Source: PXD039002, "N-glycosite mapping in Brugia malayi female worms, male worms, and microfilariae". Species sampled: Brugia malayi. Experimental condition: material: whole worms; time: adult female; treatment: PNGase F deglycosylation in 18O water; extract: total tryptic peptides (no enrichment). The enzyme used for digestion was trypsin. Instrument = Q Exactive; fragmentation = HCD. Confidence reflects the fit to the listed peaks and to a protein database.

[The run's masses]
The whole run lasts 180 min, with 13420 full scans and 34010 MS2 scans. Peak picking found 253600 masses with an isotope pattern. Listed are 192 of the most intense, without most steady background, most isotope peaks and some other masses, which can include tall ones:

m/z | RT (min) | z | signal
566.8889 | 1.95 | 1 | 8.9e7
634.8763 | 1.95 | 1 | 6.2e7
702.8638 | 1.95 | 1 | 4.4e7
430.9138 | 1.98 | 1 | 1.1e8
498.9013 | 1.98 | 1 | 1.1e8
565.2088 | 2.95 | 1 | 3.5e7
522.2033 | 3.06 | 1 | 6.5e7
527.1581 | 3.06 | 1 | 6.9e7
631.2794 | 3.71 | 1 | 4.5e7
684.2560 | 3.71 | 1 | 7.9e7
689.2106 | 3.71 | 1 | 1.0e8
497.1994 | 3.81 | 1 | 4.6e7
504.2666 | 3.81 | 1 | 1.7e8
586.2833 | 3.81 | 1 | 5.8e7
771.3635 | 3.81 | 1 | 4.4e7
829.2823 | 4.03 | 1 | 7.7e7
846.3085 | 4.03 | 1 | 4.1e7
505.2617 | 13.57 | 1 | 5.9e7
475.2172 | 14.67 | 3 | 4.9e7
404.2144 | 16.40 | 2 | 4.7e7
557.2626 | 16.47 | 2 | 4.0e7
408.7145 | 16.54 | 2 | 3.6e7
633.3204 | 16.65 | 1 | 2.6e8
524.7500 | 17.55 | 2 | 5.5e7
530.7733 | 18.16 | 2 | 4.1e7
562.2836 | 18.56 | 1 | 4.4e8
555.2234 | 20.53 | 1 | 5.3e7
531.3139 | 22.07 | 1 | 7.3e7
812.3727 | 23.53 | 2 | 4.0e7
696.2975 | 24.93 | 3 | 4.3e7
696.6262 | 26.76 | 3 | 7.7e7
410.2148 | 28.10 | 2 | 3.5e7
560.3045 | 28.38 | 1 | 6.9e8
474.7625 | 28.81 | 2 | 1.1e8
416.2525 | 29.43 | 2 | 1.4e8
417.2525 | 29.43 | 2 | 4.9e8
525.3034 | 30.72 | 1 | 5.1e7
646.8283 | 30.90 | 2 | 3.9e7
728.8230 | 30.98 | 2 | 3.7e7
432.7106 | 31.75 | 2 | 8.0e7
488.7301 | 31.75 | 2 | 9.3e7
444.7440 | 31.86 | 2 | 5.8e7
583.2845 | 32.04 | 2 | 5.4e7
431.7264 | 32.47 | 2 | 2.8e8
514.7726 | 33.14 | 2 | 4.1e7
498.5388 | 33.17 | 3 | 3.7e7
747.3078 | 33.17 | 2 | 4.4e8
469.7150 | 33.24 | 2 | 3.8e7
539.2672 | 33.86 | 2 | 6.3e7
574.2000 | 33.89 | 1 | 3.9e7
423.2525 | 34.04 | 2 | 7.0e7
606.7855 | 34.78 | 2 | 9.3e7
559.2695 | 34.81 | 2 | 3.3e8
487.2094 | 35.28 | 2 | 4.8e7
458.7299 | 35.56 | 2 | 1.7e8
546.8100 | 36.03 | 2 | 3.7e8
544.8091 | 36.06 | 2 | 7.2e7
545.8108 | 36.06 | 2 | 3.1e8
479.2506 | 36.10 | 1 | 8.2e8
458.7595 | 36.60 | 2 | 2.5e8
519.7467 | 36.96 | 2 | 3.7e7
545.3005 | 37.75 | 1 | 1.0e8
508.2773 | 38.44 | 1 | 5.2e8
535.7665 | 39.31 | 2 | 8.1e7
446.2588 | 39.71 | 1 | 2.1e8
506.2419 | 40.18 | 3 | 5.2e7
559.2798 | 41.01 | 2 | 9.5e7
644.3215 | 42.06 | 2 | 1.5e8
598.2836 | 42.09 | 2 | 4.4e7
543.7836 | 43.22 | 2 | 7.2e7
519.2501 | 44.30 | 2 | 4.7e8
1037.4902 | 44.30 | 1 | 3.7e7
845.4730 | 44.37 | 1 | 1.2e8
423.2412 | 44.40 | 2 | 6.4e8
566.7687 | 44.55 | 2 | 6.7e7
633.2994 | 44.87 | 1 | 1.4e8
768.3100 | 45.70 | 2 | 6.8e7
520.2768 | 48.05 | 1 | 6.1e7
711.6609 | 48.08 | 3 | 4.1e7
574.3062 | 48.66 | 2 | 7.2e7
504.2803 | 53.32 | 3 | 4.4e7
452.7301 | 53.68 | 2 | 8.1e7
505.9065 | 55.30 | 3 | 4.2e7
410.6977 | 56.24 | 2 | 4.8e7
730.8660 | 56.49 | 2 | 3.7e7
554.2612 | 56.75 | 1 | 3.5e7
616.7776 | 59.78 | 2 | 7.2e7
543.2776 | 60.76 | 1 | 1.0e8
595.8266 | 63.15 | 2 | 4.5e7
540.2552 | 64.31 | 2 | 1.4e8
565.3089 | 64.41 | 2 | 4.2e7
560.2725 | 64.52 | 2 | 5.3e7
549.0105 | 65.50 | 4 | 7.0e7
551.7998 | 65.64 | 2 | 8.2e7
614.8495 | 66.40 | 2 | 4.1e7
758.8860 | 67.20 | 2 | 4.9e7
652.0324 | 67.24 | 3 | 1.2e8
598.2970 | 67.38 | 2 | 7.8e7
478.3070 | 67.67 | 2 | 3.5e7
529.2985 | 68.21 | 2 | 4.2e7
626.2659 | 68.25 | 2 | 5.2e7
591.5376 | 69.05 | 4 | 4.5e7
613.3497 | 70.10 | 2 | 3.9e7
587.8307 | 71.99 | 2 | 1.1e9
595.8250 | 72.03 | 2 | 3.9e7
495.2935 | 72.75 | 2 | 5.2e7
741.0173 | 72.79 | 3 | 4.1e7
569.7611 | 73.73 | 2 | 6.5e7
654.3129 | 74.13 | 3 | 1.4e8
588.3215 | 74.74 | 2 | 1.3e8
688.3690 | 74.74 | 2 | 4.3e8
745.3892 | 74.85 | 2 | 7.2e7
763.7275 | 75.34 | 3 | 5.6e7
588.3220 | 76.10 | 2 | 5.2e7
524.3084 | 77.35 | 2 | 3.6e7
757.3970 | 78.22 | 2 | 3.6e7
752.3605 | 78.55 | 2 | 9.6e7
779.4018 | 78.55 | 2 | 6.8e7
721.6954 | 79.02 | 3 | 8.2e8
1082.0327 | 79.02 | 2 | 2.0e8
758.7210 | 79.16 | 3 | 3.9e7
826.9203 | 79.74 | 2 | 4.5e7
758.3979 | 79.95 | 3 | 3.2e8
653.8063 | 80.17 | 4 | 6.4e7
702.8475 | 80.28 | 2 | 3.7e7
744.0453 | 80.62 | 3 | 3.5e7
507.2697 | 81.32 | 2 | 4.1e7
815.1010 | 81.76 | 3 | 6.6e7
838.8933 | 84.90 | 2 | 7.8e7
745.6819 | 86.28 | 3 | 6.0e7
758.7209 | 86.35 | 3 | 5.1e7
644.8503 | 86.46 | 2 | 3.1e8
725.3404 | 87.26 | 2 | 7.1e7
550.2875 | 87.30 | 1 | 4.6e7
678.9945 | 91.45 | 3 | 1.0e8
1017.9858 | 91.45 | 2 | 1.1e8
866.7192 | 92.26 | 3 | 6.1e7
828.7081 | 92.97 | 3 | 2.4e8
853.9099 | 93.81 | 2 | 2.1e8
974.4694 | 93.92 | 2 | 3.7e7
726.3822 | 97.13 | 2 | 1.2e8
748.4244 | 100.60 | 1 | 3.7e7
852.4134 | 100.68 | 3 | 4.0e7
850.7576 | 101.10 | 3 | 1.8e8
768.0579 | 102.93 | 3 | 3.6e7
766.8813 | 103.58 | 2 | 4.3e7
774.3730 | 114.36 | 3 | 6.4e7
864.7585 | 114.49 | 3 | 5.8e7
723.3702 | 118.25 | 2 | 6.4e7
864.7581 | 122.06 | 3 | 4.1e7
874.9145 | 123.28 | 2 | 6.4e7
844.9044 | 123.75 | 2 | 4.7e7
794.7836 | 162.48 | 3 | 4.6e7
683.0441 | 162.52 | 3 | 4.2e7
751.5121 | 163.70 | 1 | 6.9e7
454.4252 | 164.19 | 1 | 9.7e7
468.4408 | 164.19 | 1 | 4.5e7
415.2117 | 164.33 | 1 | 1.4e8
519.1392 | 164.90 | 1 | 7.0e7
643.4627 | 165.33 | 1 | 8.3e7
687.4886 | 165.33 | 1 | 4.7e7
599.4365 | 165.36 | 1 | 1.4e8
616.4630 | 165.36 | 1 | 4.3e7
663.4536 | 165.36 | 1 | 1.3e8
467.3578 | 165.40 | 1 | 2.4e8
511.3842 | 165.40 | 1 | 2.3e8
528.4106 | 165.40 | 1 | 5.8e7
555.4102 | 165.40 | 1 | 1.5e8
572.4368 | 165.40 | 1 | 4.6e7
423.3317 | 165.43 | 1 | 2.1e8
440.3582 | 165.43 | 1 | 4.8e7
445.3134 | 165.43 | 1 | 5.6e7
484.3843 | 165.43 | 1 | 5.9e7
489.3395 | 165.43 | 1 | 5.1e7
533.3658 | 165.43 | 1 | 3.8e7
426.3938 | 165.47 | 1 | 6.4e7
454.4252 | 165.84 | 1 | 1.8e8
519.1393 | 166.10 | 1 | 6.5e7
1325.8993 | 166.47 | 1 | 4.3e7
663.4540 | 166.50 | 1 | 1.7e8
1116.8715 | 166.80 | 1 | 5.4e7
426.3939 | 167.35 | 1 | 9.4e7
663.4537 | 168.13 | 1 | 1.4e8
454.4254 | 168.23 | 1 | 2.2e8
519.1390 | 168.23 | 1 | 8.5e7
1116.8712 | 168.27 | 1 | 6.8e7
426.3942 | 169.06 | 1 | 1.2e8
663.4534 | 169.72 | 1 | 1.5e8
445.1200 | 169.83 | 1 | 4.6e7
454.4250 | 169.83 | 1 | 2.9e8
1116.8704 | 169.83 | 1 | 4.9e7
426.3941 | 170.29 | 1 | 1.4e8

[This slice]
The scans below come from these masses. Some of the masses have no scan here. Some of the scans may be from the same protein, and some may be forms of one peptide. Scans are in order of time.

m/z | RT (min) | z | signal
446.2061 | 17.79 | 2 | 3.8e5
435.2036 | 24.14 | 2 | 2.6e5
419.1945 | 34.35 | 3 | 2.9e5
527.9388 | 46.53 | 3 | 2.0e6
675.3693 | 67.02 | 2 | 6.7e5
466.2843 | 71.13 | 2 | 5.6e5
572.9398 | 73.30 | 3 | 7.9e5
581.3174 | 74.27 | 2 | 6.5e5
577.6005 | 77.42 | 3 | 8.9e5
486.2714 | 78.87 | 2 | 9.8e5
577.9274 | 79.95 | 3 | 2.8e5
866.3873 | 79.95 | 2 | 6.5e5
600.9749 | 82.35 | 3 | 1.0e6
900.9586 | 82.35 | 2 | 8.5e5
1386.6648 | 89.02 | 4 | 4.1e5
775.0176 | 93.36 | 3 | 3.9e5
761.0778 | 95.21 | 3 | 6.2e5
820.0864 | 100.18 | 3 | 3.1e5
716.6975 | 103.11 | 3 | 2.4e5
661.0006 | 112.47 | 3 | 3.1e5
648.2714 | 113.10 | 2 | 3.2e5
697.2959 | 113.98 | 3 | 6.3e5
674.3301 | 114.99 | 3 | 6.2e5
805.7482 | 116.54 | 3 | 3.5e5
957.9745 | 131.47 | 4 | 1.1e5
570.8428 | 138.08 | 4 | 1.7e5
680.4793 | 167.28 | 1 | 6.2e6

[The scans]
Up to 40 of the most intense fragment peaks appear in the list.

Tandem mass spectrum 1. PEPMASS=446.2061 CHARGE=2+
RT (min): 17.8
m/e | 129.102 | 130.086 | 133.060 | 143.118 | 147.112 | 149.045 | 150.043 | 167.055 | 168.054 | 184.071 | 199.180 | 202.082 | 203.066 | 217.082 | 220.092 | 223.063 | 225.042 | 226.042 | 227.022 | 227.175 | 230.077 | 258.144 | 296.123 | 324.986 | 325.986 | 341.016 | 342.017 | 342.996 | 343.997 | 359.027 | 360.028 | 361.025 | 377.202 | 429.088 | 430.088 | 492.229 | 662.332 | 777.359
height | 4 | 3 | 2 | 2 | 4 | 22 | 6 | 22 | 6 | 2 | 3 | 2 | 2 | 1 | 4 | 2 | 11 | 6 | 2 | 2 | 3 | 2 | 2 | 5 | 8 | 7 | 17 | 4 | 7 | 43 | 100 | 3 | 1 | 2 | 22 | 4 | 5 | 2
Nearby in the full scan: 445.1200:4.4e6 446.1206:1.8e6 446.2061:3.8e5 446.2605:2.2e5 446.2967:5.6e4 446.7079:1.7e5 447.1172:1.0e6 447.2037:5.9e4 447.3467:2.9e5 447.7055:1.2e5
Candidate sequences:
- NDGIDTEK, 90%
From: Cathepsin L-like (Bma-cpl-1.1, Q75PZ5)
Fragment matches:
- 662.332: y6
- 492.229: y4
- 129.102: y1-H2O
- 147.112: y1
- 230.077: b2
- 130.086: y1-NH3
- 258.144: y2-H2O
- 202.082: a2
- 777.359: y7
- 377.202: y3

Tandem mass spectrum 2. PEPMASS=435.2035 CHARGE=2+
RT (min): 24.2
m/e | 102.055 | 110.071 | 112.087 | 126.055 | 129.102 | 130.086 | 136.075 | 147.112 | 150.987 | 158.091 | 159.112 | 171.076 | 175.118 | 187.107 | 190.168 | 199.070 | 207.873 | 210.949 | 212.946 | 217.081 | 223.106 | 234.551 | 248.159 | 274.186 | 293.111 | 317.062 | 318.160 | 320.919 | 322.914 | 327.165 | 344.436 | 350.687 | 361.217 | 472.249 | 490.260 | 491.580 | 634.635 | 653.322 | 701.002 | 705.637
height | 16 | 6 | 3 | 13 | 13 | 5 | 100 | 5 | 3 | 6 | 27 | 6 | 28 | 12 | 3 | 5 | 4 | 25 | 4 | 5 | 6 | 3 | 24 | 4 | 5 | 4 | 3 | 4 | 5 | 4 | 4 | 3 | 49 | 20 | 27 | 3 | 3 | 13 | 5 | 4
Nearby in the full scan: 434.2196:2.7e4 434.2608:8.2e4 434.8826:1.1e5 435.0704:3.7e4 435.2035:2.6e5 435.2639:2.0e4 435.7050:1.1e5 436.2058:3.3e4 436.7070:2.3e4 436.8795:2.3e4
Candidate sequences:
- ESYESVR, 99%
From: Uncharacterized protein (Bma-dig-1, A0A4E9F4E4)
Fragment matches:
- 136.075: immonium Y
- 361.217: y3
- 175.118: y1
- 490.260: y4
- 159.112: internal SV-CO
- 472.249: y4-H2O
- 102.055: a1
- 653.322: y5
- 187.107: internal SV
- 158.091: y1-NH3
- 293.111: internal YE
- 199.070: b2-H2O
- 217.081: b2
- 274.186: y2
- 327.165: y5^2
- 318.160: y5-H2O^2
- 112.087: immonium R-NH3

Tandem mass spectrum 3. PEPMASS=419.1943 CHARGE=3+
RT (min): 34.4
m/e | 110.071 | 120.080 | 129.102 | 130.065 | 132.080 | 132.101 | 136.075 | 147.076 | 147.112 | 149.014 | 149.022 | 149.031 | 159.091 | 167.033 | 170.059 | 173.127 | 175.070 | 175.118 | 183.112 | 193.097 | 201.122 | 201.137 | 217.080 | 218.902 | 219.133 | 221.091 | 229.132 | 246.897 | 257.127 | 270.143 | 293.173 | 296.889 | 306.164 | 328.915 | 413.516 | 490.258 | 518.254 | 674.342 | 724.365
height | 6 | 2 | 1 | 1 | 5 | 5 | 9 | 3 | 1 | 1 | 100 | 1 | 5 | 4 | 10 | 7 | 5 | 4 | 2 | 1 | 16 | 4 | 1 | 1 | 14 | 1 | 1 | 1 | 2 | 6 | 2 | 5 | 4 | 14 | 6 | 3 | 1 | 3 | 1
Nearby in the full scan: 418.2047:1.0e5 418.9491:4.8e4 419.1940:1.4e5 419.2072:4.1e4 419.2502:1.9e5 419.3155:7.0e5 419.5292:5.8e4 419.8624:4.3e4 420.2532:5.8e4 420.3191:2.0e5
Candidate sequences:
- WDETPHESVR, 45%
From: Bm5671, isoform c (Bma-sftb-1, A0A0J9YC49), if the peptide is right
Fragment matches:
- 110.071: immonium H
- 413.516: precursor-NH3^3
- 159.091: immonium W
- 175.118: y1
- 490.258: y4
- 724.365: y6

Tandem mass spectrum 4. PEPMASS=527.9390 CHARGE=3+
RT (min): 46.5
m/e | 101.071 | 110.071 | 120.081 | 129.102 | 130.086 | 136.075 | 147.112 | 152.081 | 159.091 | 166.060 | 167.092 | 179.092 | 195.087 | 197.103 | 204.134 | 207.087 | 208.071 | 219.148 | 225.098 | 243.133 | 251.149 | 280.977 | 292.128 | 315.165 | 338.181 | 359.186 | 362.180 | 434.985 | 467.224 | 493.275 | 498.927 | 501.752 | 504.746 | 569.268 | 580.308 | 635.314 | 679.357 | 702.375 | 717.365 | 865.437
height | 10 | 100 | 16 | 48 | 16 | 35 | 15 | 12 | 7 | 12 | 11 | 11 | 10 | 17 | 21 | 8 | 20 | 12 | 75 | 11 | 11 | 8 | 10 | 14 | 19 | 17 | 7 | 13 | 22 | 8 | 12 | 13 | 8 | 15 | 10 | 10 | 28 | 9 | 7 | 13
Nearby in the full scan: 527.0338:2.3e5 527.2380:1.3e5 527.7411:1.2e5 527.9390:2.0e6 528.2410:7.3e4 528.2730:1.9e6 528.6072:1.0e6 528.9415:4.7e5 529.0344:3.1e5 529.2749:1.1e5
Candidate sequences:
- SHLEIHYQELQGK, 99%
From: Nucleoside diphosphate kinase (NDK, P48817)
Fragment matches:
- 110.071: immonium H
- 225.098: b2
- 129.102: y1-H2O
- 136.075: immonium Y
- 679.357: y11^2
- 467.224: b4
- 204.134: y2
- 338.181: b3
- 359.186: b6^2
- 197.103: a2
- 130.086: y1-NH3
- 569.268: b9^2
- 147.112: y1
- 315.165: y3-NH3
- 865.437: y7
- 501.752: y8^2
- 498.927: y12^3
- 251.149: internal HL
- 243.133: internal LE
- 580.308: b5
- 101.071: immonium Q
- 292.128: internal YQ
- 702.375: y6
- 207.087: b2-H2O
- 504.746: b8^2
- 493.275: internal HLEI
- 717.365: b6

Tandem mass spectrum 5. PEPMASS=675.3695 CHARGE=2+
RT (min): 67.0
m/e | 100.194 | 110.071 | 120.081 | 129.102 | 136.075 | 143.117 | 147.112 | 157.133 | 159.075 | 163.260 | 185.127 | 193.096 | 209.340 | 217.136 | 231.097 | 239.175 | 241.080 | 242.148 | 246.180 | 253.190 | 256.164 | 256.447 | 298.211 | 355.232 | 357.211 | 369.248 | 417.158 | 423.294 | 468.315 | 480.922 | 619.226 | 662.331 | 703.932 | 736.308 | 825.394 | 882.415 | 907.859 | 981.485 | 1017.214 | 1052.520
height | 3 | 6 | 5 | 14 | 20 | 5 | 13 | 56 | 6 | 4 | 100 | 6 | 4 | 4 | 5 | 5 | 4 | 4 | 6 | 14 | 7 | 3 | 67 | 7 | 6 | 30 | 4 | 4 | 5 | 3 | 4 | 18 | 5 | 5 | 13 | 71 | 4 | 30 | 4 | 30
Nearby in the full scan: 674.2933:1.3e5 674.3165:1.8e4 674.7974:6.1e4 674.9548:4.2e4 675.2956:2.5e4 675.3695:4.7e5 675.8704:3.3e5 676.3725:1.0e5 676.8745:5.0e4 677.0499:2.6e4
Candidate sequences:
- ALLAVGYGTEEVK, 99%
From: Cathepsin L-like (Bma-cpl-1.1, Q75PZ5)
Fragment matches:
- 185.127: b2
- 882.415: y8
- 298.211: b3
- 157.133: a2
- 1052.520: y10
- 981.485: y9
- 369.248: b4
- 136.075: immonium Y
- 662.331: y6
- 129.102: y1-H2O
- 825.394: y7
- 147.112: y1
- 246.180: y2
- 357.211: y3-H2O
- 159.075: internal GT
- 468.315: b5
- 231.097: internal TE
- 417.158: internal GTEE

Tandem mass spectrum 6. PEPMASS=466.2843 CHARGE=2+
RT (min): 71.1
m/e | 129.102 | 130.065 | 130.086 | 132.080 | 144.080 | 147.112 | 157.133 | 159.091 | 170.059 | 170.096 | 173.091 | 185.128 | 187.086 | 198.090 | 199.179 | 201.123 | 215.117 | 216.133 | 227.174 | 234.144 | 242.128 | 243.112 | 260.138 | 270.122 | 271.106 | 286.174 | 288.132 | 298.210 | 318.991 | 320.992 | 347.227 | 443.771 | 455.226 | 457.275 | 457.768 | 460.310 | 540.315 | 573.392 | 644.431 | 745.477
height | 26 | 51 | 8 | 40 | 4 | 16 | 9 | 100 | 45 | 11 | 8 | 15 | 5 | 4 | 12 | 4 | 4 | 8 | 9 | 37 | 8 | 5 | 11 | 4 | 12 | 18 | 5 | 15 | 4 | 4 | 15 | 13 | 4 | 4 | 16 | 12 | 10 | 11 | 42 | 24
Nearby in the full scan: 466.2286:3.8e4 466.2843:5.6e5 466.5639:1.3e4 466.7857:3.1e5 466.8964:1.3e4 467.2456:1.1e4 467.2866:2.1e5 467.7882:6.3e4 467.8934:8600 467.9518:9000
Candidate sequences:
- WTAILLSK, 99%
From: Hypoxanthine phosphoribosyltransferase (bma-hprt-1, A0A0H5S2S1)
Fragment matches:
- 159.091: immonium W
- 644.431: y6
- 234.144: y2
- 129.102: y1-H2O
- 745.477: y7
- 286.174: internal TAI
- 457.768: precursor-NH3^2
- 147.112: y1
- 185.128: internal AI
- 347.227: y3
- 298.210: internal AIL
- 460.310: y4
- 199.179: internal IL-CO
- 573.392: y5
- 260.138: a2
- 157.133: internal AI-CO
- 227.174: internal IL
- 173.091: internal TA
- 130.086: y1-NH3
- 216.133: y2-H2O
- 288.132: b2
- 201.123: internal LS
- 457.275: precursor-H2O^2
- 270.122: b2-H2O

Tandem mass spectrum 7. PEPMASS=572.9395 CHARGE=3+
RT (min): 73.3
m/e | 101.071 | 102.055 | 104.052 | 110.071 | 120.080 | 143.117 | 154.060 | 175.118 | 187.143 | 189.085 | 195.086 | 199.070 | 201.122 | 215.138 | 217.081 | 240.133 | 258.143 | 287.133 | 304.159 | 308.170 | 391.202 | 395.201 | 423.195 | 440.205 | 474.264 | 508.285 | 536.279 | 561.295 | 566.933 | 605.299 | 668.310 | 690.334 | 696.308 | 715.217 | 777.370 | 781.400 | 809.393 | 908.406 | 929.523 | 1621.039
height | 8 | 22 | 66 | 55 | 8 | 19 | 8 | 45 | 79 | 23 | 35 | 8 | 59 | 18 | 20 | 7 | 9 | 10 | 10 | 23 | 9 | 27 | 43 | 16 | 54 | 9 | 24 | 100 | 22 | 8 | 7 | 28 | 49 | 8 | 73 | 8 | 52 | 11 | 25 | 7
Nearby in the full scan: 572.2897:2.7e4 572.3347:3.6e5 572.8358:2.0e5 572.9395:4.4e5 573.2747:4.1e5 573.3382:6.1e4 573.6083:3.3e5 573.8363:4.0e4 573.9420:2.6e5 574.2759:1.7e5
Candidate sequences:
- DLGHIC(+57.02)IMSESGIER, 99%
From: Hypoxanthine phosphoribosyltransferase (bma-hprt-1, A0A0H5S2S1)
Fragment matches:
- 561.295: y5
- 777.370: y7
- 104.052: immonium M
- 201.122: a2
- 110.071: immonium H
- 474.264: y4
- 809.393: b7
- 696.308: b6
- 175.118: y1
- 423.195: b4
- 195.086: internal GH
- 690.334: y6
- 395.201: a4
- 536.279: b5
- 189.085: internal SE-CO
- 308.170: internal LGH
- 102.055: immonium E
- 566.933: precursor-H2O^3
- 217.081: internal SE
- 908.406: y8
- 304.159: y2
- 287.133: y2-NH3
- 258.143: a3
- 508.285: a5
- 781.400: a7
- 199.070: internal SE-H2O
- 668.310: a6

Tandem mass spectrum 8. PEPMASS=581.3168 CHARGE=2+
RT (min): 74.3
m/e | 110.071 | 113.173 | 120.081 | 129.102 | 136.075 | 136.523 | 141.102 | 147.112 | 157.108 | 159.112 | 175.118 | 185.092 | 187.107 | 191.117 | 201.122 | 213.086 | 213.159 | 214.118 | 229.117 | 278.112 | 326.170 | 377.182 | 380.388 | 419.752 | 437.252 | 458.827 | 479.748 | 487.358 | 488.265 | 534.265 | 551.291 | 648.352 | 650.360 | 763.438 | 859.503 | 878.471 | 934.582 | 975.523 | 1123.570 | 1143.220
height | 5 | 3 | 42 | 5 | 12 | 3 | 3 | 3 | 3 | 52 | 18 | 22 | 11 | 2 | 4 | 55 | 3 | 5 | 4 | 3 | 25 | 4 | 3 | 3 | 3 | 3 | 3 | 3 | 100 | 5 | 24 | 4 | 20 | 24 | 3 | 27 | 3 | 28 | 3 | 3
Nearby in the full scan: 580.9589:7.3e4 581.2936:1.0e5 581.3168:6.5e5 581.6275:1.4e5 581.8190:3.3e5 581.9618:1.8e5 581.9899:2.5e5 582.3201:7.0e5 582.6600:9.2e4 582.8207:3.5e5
Candidate sequences:
- SVPDLVNYVR, 99%
From: Bm5388, isoform a (Bm1_36960, A0A0K0JIQ0)
Fragment matches:
- 488.265: y8^2
- 213.086: internal PD
- 159.112: a2
- 975.523: y8
- 878.471: y7
- 326.170: internal PDL
- 763.438: y6
- 551.291: y4
- 185.092: internal PD-CO
- 650.360: y5
- 175.118: y1
- 136.075: immonium Y
- 187.107: b2
- 214.118: internal VN
- 534.265: y4-NH3
- 229.117: internal DL
- 377.182: internal VNY
- 201.122: internal DL-CO
- 213.159: internal LV
- 278.112: internal NY
- 437.252: y3
- 157.108: y1-H2O
- 479.748: y8-NH3^2

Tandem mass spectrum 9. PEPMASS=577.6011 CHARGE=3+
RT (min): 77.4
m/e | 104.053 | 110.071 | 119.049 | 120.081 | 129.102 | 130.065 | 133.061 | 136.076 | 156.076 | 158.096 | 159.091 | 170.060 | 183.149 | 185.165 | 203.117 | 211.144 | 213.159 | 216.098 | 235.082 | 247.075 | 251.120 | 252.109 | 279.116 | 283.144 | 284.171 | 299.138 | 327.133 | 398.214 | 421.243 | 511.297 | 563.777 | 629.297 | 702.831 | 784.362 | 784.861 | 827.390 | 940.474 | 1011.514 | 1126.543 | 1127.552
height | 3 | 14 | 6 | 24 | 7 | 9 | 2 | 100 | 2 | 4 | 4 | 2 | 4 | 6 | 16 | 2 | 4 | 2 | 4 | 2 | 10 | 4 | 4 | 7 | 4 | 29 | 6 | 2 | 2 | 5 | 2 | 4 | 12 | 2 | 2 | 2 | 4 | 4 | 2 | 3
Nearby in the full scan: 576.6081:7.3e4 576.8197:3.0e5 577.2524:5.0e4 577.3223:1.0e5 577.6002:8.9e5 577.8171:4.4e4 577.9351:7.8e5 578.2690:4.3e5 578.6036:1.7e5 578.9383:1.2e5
Candidate sequences:
- YYFMDDGTNLLNHK, 99%
From: Signal peptidase complex subunit 3 (bma-spcs-3, A0A0K0J036)
Fragment matches:
- 136.076: immonium Y
- 299.138: a2
- 120.081: immonium F
- 110.071: immonium H
- 702.831: y12^2
- 251.120: internal FM-CO
- 129.102: y1-H2O
- 327.133: b2
- 511.297: y4
- 629.297: y11^2
- 284.171: y2
- 252.109: internal NH
- 279.116: internal FM
- 1011.514: y9
- 104.053: immonium M
- 1126.543: y10
- 784.861: y13^2 13C
- 216.098: internal TN
- 784.362: y13^2
- 398.214: y3
- 563.777: y10^2
- 247.075: internal MD

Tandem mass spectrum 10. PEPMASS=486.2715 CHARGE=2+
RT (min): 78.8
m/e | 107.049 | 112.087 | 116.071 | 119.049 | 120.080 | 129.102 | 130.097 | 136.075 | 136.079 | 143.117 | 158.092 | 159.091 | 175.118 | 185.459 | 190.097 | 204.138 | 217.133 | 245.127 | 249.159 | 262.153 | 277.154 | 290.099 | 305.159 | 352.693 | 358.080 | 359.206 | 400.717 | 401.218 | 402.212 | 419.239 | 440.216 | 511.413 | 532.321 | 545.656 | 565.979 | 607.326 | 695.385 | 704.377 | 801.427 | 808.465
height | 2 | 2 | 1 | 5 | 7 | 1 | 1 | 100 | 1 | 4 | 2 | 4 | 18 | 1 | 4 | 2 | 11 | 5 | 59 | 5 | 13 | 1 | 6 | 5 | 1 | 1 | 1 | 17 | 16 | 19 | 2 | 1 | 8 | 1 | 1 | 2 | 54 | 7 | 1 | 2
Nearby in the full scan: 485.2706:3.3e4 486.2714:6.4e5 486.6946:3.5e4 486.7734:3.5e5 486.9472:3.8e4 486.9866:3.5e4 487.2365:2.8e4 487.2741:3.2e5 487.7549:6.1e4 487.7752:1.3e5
Candidate sequences:
- YIYIPFR, 98%
From: Bm5388, isoform a (Bm1_36960, A0A0K0JIQ0)
Fragment matches:
- 136.075: immonium Y
- 249.159: a2
- 695.385: y5
- 419.239: y3
- 175.118: y1
- 402.212: y3-NH3
- 277.154: b2
- 217.133: internal PF-CO
- 532.321: y4
- 120.080: immonium F
- 305.159: y2-NH3
- 245.127: internal PF
- 158.092: y1-NH3
- 808.465: y6
- 440.216: b3
- 112.087: immonium R-NH3

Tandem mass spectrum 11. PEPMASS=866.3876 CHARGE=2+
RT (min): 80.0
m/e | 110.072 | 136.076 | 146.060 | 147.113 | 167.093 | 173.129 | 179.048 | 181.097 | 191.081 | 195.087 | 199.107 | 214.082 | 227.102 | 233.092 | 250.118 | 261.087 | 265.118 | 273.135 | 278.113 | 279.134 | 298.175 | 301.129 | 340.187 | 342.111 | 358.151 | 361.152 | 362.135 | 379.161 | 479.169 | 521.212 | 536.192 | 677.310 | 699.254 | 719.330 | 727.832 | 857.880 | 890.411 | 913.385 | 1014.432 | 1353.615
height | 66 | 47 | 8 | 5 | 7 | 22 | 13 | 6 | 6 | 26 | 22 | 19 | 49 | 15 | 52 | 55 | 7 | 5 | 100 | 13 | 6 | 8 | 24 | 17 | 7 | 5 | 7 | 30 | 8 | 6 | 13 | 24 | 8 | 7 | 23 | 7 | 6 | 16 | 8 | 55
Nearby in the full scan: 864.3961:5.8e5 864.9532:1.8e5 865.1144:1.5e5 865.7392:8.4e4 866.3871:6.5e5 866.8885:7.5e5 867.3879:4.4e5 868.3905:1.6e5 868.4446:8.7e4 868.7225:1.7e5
Candidate sequences:
- NYTPEITTLYGHYC(+57.02), 99%
From: Bm5388, isoform a (Bm1_36960, A0A0K0JIQ0)
Fragment matches:
- 278.113: b2
- 110.072: immonium H
- 1353.615: y11
- 261.087: b2-NH3
- 250.118: a2
- 227.102: internal PE
- 136.076: immonium Y
- 379.161: b3
- 195.087: internal GH
- 340.187: internal PEI
- 677.310: y11^2
- 727.832: y12^2
- 199.107: internal TP
- 342.111: y2
- 913.385: y7
- 536.192: y4
- 179.048: y1
- 699.254: y5
- 1014.432: y8
- 479.169: y3
- 301.129: internal HY
- 167.093: internal GH-CO
- 362.135: b3-NH3
- 358.151: internal YGH
- 265.118: internal YT
- 857.880: precursor-NH3^2
- 181.097: internal TP-H2O
- 521.212: internal YGHY
- 273.135: internal HY-CO
- 361.152: b3-H2O

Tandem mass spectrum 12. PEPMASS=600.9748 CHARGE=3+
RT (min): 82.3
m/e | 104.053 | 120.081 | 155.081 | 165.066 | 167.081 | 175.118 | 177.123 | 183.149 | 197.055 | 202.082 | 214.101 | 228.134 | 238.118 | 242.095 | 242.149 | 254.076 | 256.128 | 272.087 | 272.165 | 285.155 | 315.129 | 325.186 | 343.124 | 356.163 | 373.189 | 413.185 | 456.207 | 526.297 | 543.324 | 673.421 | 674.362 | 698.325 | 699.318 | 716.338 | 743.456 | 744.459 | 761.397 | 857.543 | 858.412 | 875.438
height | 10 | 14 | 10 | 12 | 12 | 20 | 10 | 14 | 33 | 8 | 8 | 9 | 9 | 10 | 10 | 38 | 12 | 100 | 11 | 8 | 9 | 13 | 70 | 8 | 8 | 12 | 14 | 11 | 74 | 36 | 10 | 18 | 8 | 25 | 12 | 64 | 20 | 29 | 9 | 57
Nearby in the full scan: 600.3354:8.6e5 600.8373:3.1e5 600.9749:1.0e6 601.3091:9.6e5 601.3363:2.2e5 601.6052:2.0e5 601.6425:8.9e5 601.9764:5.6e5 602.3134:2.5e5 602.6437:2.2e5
Candidate sequences:
- QMLGATNPLNSMPGTIR, 90%
From: Nucleoside diphosphate kinase (NDK, P48817)
Fragment matches:
- 543.324: y5
- 875.438: y8
- 716.338: b7
- 175.118: y1
- 761.397: y7
- 698.325: b7-H2O
- 325.186: internal NPL
- 256.128: internal PGT
- 413.185: b4-NH3
- 272.165: y5^2
- 526.297: y5-NH3
- 242.149: internal LGA
- 104.053: immonium M
- 242.095: b2-H2O
- 674.362: y6
- 858.412: y8-NH3
- 238.118: internal PGT-H2O
- 373.189: b3
- 356.163: b3-NH3

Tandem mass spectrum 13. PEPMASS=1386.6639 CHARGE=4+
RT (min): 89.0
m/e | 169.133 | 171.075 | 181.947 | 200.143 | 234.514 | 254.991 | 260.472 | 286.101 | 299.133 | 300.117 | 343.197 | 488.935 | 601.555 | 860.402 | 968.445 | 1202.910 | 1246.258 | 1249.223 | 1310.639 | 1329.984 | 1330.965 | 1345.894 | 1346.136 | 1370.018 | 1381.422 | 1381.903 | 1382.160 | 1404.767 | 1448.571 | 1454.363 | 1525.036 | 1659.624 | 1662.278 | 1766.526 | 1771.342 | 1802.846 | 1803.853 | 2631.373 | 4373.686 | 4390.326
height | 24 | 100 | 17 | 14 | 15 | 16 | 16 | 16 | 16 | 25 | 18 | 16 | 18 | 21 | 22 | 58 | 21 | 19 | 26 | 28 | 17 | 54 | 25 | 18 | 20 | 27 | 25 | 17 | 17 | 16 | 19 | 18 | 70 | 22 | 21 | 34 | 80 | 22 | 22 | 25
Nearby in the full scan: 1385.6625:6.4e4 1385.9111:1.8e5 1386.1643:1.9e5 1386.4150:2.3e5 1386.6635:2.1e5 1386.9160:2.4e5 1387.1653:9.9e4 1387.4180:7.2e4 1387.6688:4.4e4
Candidate sequences: none found

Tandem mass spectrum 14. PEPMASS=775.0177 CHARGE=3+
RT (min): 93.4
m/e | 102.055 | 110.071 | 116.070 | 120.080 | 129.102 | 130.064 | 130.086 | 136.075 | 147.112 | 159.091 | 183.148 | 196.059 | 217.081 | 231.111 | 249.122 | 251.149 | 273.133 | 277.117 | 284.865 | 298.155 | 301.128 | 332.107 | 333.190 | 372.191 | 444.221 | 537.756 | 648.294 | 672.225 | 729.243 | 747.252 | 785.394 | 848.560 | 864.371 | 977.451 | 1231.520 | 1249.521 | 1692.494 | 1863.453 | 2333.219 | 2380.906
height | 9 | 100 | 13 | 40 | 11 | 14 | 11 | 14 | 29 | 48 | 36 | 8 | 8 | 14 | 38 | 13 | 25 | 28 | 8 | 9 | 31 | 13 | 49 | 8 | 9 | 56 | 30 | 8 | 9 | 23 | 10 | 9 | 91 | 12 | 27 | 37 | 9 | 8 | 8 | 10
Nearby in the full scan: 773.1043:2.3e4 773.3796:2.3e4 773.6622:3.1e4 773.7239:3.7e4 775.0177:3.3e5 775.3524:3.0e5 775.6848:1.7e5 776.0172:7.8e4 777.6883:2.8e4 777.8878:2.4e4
Candidate sequences:
- EFLIHYTDDDPLSEDAEWK, 90%
From: Uncharacterized protein (Bma-dig-1, A0A4E9F4E4)
Fragment matches:
- 110.071: immonium H
- 864.371: y7
- 537.756: y9^2
- 333.190: y2
- 159.091: immonium W
- 120.080: immonium F
- 249.122: a2
- 1249.521: b10
- 301.128: internal HY
- 648.294: y5
- 147.112: y1
- 277.117: b2
- 1231.520: b10-H2O
- 273.133: internal HY-CO
- 136.075: immonium Y
- 251.149: internal IH
- 332.107: internal TDD
- 977.451: y8
- 129.102: y1-H2O
- 130.086: y1-NH3
- 785.394: b6-H2O
- 102.055: a1
- 444.221: y3-H2O
- 217.081: internal TD
- 372.191: b3-H2O

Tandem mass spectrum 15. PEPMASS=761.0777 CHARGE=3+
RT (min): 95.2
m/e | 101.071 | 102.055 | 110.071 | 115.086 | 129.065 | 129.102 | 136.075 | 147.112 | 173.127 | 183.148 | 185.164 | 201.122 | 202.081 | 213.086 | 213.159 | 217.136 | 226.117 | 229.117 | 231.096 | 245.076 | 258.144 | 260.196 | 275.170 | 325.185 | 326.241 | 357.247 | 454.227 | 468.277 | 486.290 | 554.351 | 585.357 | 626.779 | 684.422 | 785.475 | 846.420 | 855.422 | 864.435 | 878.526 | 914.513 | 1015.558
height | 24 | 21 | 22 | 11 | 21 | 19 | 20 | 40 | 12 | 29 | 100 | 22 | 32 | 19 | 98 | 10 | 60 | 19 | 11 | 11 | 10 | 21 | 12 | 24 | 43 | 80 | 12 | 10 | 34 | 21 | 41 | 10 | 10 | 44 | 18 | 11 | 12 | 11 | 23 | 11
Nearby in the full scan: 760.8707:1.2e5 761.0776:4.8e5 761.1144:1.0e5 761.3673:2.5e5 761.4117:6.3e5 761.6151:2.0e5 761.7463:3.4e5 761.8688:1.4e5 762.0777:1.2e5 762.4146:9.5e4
Candidate sequences:
- LVILDPQVEDGSTETVVEPLK, 99%
From: Uncharacterized protein (Bma-dig-1, A0A4E9F4E4)
Fragment matches:
- 185.164: a2
- 213.159: b2
- 357.247: y3
- 226.117: internal PQ
- 785.475: y7
- 326.241: b3
- 585.357: y5
- 147.112: y1
- 486.290: y4
- 101.071: immonium Q
- 325.185: internal PQV
- 914.513: y8
- 201.122: internal TV
- 260.196: y2
- 102.055: immonium E
- 554.351: b5
- 229.117: internal LD
- 129.102: y1-H2O
- 213.086: internal DP
- 454.227: internal LDPQ
- 864.435: y16^2
- 173.127: internal TV-CO
- 231.096: internal TE
- 1015.558: y9
- 855.422: y16-H2O^2
- 878.526: b8
- 245.076: internal ED
- 684.422: y6
- 468.277: y4-H2O

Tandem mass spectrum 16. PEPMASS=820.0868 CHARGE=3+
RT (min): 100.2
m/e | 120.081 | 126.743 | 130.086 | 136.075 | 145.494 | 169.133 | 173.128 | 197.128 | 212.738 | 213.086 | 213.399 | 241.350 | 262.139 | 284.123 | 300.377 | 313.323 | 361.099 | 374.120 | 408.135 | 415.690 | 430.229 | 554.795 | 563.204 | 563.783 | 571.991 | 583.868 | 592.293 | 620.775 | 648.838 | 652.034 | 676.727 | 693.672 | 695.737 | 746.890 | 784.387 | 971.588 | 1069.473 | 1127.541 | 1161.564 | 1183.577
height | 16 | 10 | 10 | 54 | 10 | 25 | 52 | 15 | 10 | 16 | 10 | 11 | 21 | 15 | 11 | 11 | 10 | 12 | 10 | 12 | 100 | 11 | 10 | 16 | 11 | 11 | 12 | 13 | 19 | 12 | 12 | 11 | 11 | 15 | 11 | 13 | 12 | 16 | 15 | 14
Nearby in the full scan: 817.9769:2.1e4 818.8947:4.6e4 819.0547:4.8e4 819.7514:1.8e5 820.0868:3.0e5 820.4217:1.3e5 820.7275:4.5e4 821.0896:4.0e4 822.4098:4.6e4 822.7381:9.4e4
Candidate sequences:
- SLSTDQGIYPVIGPDEELLPADK with an M+1 precursor, 90%
From: Uncharacterized protein (Bma-dig-1, A0A4E9F4E4)
Fragment matches:
- 430.229: y4
- 136.075: immonium Y
- 173.128: a2
- 169.133: internal PV-CO
- 262.139: y2
- 648.838: y12^2
- 213.086: internal PD
- 563.783: y10^2
- 1161.564: b11
- 284.123: internal PAD
- 197.128: internal PV
- 746.890: y14^2
- 1183.577: y11
- 592.293: y11^2
- 374.120: internal DEE
- 784.387: b8-H2O
- 130.086: y1-NH3

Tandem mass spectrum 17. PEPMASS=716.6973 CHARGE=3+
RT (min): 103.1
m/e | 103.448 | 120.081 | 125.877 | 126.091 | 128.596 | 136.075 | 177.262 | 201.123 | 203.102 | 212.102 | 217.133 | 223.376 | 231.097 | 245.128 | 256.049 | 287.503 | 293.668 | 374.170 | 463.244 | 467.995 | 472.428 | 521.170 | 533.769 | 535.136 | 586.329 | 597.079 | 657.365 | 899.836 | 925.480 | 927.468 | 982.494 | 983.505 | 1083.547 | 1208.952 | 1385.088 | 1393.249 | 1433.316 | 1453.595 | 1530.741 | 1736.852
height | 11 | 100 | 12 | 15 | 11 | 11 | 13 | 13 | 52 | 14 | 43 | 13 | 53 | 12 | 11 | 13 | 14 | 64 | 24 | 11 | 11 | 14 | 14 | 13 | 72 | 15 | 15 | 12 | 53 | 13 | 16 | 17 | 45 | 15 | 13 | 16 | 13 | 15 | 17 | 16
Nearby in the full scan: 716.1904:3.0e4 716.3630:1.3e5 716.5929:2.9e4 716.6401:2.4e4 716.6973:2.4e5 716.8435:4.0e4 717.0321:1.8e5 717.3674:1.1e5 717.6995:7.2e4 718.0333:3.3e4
Candidate sequences:
- TETPFEIFVTGPGNAPSNIR with an M+1 precursor, 90%
From: Uncharacterized protein (Bma-dig-1, A0A4E9F4E4)
Fragment matches:
- 120.081: immonium F
- 586.329: y5
- 374.170: internal PFE
- 925.480: y9
- 231.097: b2
- 203.102: a2
- 1083.547: y11
- 217.133: internal PF-CO
- 463.244: y9^2
- 983.505: y10 13C
- 982.494: y10
- 657.365: y6
- 293.668: y5^2
- 533.769: y11-NH3^2
- 212.102: internal GPG
- 201.123: internal VT
- 245.128: internal PF

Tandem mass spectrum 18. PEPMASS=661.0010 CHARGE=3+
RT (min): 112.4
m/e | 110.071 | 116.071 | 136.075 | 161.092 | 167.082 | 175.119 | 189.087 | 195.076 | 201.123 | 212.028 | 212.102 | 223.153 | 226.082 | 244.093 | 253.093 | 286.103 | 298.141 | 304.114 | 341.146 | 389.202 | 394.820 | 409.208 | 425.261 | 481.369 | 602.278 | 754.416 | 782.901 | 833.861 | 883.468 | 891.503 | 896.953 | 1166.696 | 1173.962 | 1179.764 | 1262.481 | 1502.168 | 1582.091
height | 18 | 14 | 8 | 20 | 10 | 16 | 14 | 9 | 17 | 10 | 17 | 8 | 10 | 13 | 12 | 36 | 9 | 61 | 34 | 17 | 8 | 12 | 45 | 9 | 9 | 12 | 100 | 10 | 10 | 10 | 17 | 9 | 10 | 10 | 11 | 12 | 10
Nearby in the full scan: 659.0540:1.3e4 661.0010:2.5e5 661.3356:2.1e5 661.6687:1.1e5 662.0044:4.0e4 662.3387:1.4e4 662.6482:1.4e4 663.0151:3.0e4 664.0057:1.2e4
Candidate sequences:
- TSDIPNELLEDITDHIR, 90%
From: E3 UFM1-protein ligase 1 homolog (bma-ufl-1, A0A0K0J465)
Fragment matches:
- 782.901: y13^2
- 304.114: b3
- 425.261: y3
- 286.103: b3-H2O
- 341.146: internal PNE
- 161.092: a2
- 110.071: immonium H
- 896.953: y15^2
- 212.102: internal PN
- 175.119: y1
- 189.087: b2
- 244.093: internal NE
- 253.093: internal DH
- 754.416: y6
- 226.082: internal NE-H2O

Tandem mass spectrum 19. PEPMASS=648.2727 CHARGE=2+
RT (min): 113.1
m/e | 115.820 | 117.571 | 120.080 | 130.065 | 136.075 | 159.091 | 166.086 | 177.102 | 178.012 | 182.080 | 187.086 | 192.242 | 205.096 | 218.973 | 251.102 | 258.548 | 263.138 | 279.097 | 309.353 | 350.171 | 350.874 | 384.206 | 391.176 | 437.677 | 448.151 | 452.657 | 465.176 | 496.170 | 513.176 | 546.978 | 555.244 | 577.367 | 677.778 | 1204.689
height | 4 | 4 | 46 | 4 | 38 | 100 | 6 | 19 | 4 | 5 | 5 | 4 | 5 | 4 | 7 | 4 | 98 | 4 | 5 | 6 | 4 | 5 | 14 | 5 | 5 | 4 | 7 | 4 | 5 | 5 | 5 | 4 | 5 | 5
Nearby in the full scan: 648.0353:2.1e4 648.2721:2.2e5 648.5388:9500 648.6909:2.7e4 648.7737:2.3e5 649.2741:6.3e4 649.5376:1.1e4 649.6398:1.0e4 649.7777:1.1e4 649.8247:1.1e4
Candidate sequences:
- GFWYDYNSPF, 98%
From: Bm5388, isoform a (Bm1_36960, A0A0K0JIQ0)
Fragment matches:
- 159.091: immonium W
- 263.138: y2
- 120.080: immonium F
- 136.075: immonium Y
- 177.102: a2
- 391.176: b3
- 251.102: internal YD-CO
- 465.176: internal WYD
- 350.171: y3
- 166.086: y1
- 205.096: b2
- 187.086: b2-H2O
- 279.097: internal YD

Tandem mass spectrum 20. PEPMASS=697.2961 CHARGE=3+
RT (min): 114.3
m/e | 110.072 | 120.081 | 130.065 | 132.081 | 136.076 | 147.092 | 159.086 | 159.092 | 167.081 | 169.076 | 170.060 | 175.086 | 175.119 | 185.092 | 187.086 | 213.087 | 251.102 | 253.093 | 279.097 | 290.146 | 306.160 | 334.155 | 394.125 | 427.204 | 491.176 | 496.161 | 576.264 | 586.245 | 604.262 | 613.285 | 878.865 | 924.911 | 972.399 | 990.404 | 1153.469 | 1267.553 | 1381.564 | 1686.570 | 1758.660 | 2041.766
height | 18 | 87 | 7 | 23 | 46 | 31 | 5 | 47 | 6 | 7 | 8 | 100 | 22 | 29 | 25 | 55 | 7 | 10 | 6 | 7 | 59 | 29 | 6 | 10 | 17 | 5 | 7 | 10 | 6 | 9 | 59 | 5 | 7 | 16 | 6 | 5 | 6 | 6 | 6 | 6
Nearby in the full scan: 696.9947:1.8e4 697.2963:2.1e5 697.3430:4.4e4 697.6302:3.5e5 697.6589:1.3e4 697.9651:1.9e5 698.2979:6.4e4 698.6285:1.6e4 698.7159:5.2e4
Candidate sequences:
- FWPDYDLYDDFWHDR, 98%
From: Bm5388, isoform a (Bm1_36960, A0A0K0JIQ0)
Fragment matches:
- 120.081: immonium F
- 306.160: a2
- 878.865: y13^2
- 213.087: internal PD
- 159.092: immonium W
- 136.076: immonium Y
- 185.092: internal PD-CO
- 334.155: b2
- 175.119: y1
- 110.072: immonium H
- 491.176: internal PDYD
- 990.404: y7
- 427.204: y3
- 586.245: y13^3
- 253.093: internal HD
- 613.285: y4
- 972.399: y7-H2O
- 251.102: internal DY-CO
- 290.146: y2
- 1153.469: y8
- 279.097: internal DY
- 604.262: internal PDYDL
- 394.125: internal DYD

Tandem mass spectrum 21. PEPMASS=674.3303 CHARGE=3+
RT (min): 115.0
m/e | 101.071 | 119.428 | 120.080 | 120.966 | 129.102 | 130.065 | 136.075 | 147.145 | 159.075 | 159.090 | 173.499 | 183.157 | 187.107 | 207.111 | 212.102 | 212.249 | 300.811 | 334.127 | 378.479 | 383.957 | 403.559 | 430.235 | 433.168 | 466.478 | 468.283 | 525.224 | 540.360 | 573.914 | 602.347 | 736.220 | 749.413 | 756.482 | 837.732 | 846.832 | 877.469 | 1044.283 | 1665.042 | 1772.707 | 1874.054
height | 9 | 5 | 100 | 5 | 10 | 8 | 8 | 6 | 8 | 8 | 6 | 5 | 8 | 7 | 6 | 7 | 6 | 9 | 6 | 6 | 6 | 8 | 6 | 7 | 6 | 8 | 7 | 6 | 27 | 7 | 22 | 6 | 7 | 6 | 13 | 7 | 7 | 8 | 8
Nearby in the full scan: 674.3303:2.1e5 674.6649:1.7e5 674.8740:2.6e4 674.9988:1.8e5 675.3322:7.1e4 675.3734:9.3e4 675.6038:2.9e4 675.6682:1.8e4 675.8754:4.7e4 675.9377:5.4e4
Candidate sequences: unassigned

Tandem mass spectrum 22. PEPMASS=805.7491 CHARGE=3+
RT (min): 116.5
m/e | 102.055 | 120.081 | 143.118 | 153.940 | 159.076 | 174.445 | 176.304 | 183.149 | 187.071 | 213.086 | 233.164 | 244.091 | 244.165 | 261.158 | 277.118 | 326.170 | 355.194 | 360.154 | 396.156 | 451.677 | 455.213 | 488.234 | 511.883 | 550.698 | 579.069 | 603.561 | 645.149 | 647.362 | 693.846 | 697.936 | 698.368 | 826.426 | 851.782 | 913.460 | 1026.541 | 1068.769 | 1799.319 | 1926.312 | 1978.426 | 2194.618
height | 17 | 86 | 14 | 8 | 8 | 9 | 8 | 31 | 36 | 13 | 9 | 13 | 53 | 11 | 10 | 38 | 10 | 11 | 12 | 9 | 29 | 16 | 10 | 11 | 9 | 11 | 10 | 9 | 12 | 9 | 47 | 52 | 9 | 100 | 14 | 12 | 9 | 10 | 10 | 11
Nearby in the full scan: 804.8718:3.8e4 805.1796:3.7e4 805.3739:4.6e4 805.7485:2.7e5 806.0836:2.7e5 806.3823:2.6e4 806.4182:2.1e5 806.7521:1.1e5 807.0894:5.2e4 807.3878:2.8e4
Candidate sequences:
- GEGLQSDIILFETVSGAPIDEPK, 90%
From: Uncharacterized protein (Bma-dig-1, A0A4E9F4E4)
Fragment matches:
- 913.460: b9
- 120.081: immonium F
- 244.165: y2
- 826.426: y8
- 698.368: y6
- 326.170: internal PID
- 187.071: b2
- 455.213: internal PIDE
- 102.055: immonium E
- 488.234: y4
- 1026.541: b10
- 244.091: b3
- 261.158: internal LF
- 277.118: internal FE
- 355.194: y3-H2O
- 233.164: internal LF-CO
- 159.076: a2

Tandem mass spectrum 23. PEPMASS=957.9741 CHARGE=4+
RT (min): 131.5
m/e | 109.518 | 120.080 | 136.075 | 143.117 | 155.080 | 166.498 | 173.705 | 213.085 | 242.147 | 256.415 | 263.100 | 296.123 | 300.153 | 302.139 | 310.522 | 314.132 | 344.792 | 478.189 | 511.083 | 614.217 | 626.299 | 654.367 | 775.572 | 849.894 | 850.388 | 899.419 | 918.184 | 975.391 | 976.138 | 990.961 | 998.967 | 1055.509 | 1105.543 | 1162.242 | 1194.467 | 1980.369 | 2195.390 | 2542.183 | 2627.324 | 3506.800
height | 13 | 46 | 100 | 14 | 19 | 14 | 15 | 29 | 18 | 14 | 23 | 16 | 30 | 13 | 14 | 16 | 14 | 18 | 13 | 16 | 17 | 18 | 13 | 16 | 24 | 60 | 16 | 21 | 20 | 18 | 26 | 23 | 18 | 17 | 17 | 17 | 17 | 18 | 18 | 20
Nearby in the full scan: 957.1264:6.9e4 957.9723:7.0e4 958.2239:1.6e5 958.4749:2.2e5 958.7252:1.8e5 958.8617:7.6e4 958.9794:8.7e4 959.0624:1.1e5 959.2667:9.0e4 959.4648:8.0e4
Candidate sequences:
- ADLIDFVEPDTAYAVVLQAVNQDGPGPYSEQHTIR, 60%
From: Uncharacterized protein (Bma-dig-1, A0A4E9F4E4), if the peptide is right
Fragment matches:
- 136.075: immonium Y
- 899.419: y16^2
- 120.080: immonium F
- 300.153: b3
- 998.967: y18^2
- 850.388: y15^2 13C
- 1055.509: y19^2
- 976.138: y27^3
- 654.367: y5
- 314.132: internal PDT
- 849.894: y15^2
- 296.123: internal PDT-H2O

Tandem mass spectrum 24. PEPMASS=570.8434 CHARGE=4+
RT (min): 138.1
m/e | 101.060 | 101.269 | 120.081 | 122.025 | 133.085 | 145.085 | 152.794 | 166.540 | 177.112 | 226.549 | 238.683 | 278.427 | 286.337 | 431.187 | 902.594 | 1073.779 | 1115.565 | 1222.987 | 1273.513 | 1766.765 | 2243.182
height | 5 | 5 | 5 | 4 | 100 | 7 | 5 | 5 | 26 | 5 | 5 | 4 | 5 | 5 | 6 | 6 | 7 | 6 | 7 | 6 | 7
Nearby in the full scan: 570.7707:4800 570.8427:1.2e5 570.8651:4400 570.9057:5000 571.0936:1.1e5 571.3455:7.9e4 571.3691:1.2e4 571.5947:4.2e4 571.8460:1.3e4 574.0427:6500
Candidate sequences: no confident match

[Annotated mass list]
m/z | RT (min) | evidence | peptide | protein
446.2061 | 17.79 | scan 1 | NDGIDTEK | Bma-cpl-1.1
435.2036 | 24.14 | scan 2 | ESYESVR | Bma-dig-1
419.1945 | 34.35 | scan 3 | WDETPHESVR (only a guess) | Bma-sftb-1, if the peptide is right
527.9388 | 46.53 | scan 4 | SHLEIHYQELQGK | NDK
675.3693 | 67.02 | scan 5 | ALLAVGYGTEEVK | Bma-cpl-1.1
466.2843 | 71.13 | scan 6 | WTAILLSK | bma-hprt-1
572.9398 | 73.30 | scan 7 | DLGHIC(+57.02)IMSESGIER | bma-hprt-1
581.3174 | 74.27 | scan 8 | SVPDLVNYVR | Bm5388, isoform a (A0A0K0JIQ0)
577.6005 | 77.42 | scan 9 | YYFMDDGTNLLNHK | bma-spcs-3
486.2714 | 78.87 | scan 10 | YIYIPFR | Bm5388, isoform a (A0A0K0JIQ0)
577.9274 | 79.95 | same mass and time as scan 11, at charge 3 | NYTPEITTLYGHYC(+57.02) | Bm5388, isoform a (A0A0K0JIQ0)
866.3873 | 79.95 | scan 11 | NYTPEITTLYGHYC(+57.02) | Bm5388, isoform a (A0A0K0JIQ0)
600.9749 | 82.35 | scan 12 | QMLGATNPLNSMPGTIR | NDK
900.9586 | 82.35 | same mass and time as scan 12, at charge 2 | QMLGATNPLNSMPGTIR | NDK
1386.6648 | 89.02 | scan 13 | unlabelled | -
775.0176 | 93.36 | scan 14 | EFLIHYTDDDPLSEDAEWK | Bma-dig-1
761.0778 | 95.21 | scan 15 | LVILDPQVEDGSTETVVEPLK | Bma-dig-1
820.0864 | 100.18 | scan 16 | SLSTDQGIYPVIGPDEELLPADK with an M+1 precursor | Bma-dig-1
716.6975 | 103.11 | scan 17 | TETPFEIFVTGPGNAPSNIR with an M+1 precursor | Bma-dig-1
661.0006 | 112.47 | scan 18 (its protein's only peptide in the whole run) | TSDIPNELLEDITDHIR | bma-ufl-1 (rests on one peptide)
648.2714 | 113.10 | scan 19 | GFWYDYNSPF | Bm5388, isoform a (A0A0K0JIQ0)
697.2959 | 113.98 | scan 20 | FWPDYDLYDDFWHDR | Bm5388, isoform a (A0A0K0JIQ0)
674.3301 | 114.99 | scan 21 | unlabelled | -
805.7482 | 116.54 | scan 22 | GEGLQSDIILFETVSGAPIDEPK | Bma-dig-1
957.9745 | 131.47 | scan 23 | ADLIDFVEPDTAYAVVLQAVNQDGPGPYSEQHTIR (uncertain) | Bma-dig-1, if the peptide is right
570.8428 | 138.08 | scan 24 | unlabelled | -
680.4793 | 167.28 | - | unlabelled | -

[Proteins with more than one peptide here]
- Scans 1 and 5: 2 peptides of Cathepsin L-like (Bma-cpl-1.1, Q75PZ5). These scans cover residues 223-230 and 305-317 of its 371 residues.
- Scans 2, 14, 15, 16, 17 and 22: 6 peptides of Uncharacterized protein (Bma-dig-1, A0A4E9F4E4). These scans cover residues 887-907, 1077-1099, 1428-1446, 1577-1596, 2874-2880 and 3860-3882 of its 6469 residues. Scan 23 may belong here too.
- Scans 4 and 12: 2 peptides of Nucleoside diphosphate kinase (NDK, P48817). These scans cover residues 47-59 and 90-106 of its 153 residues.
- Scans 6 and 7: 2 peptides of Hypoxanthine phosphoribosyltransferase (bma-hprt-1, A0A0H5S2S1). These scans cover residues 167-174 and 209-223 of its 228 residues.
- Scans 8, 10, 11, 19 and 20: 5 peptides of Bm5388, isoform a (Bm1_36960, A0A0K0JIQ0). These scans cover residues 31-40, 53-67, 108-117, 132-138 and 141-154 of its 154 residues.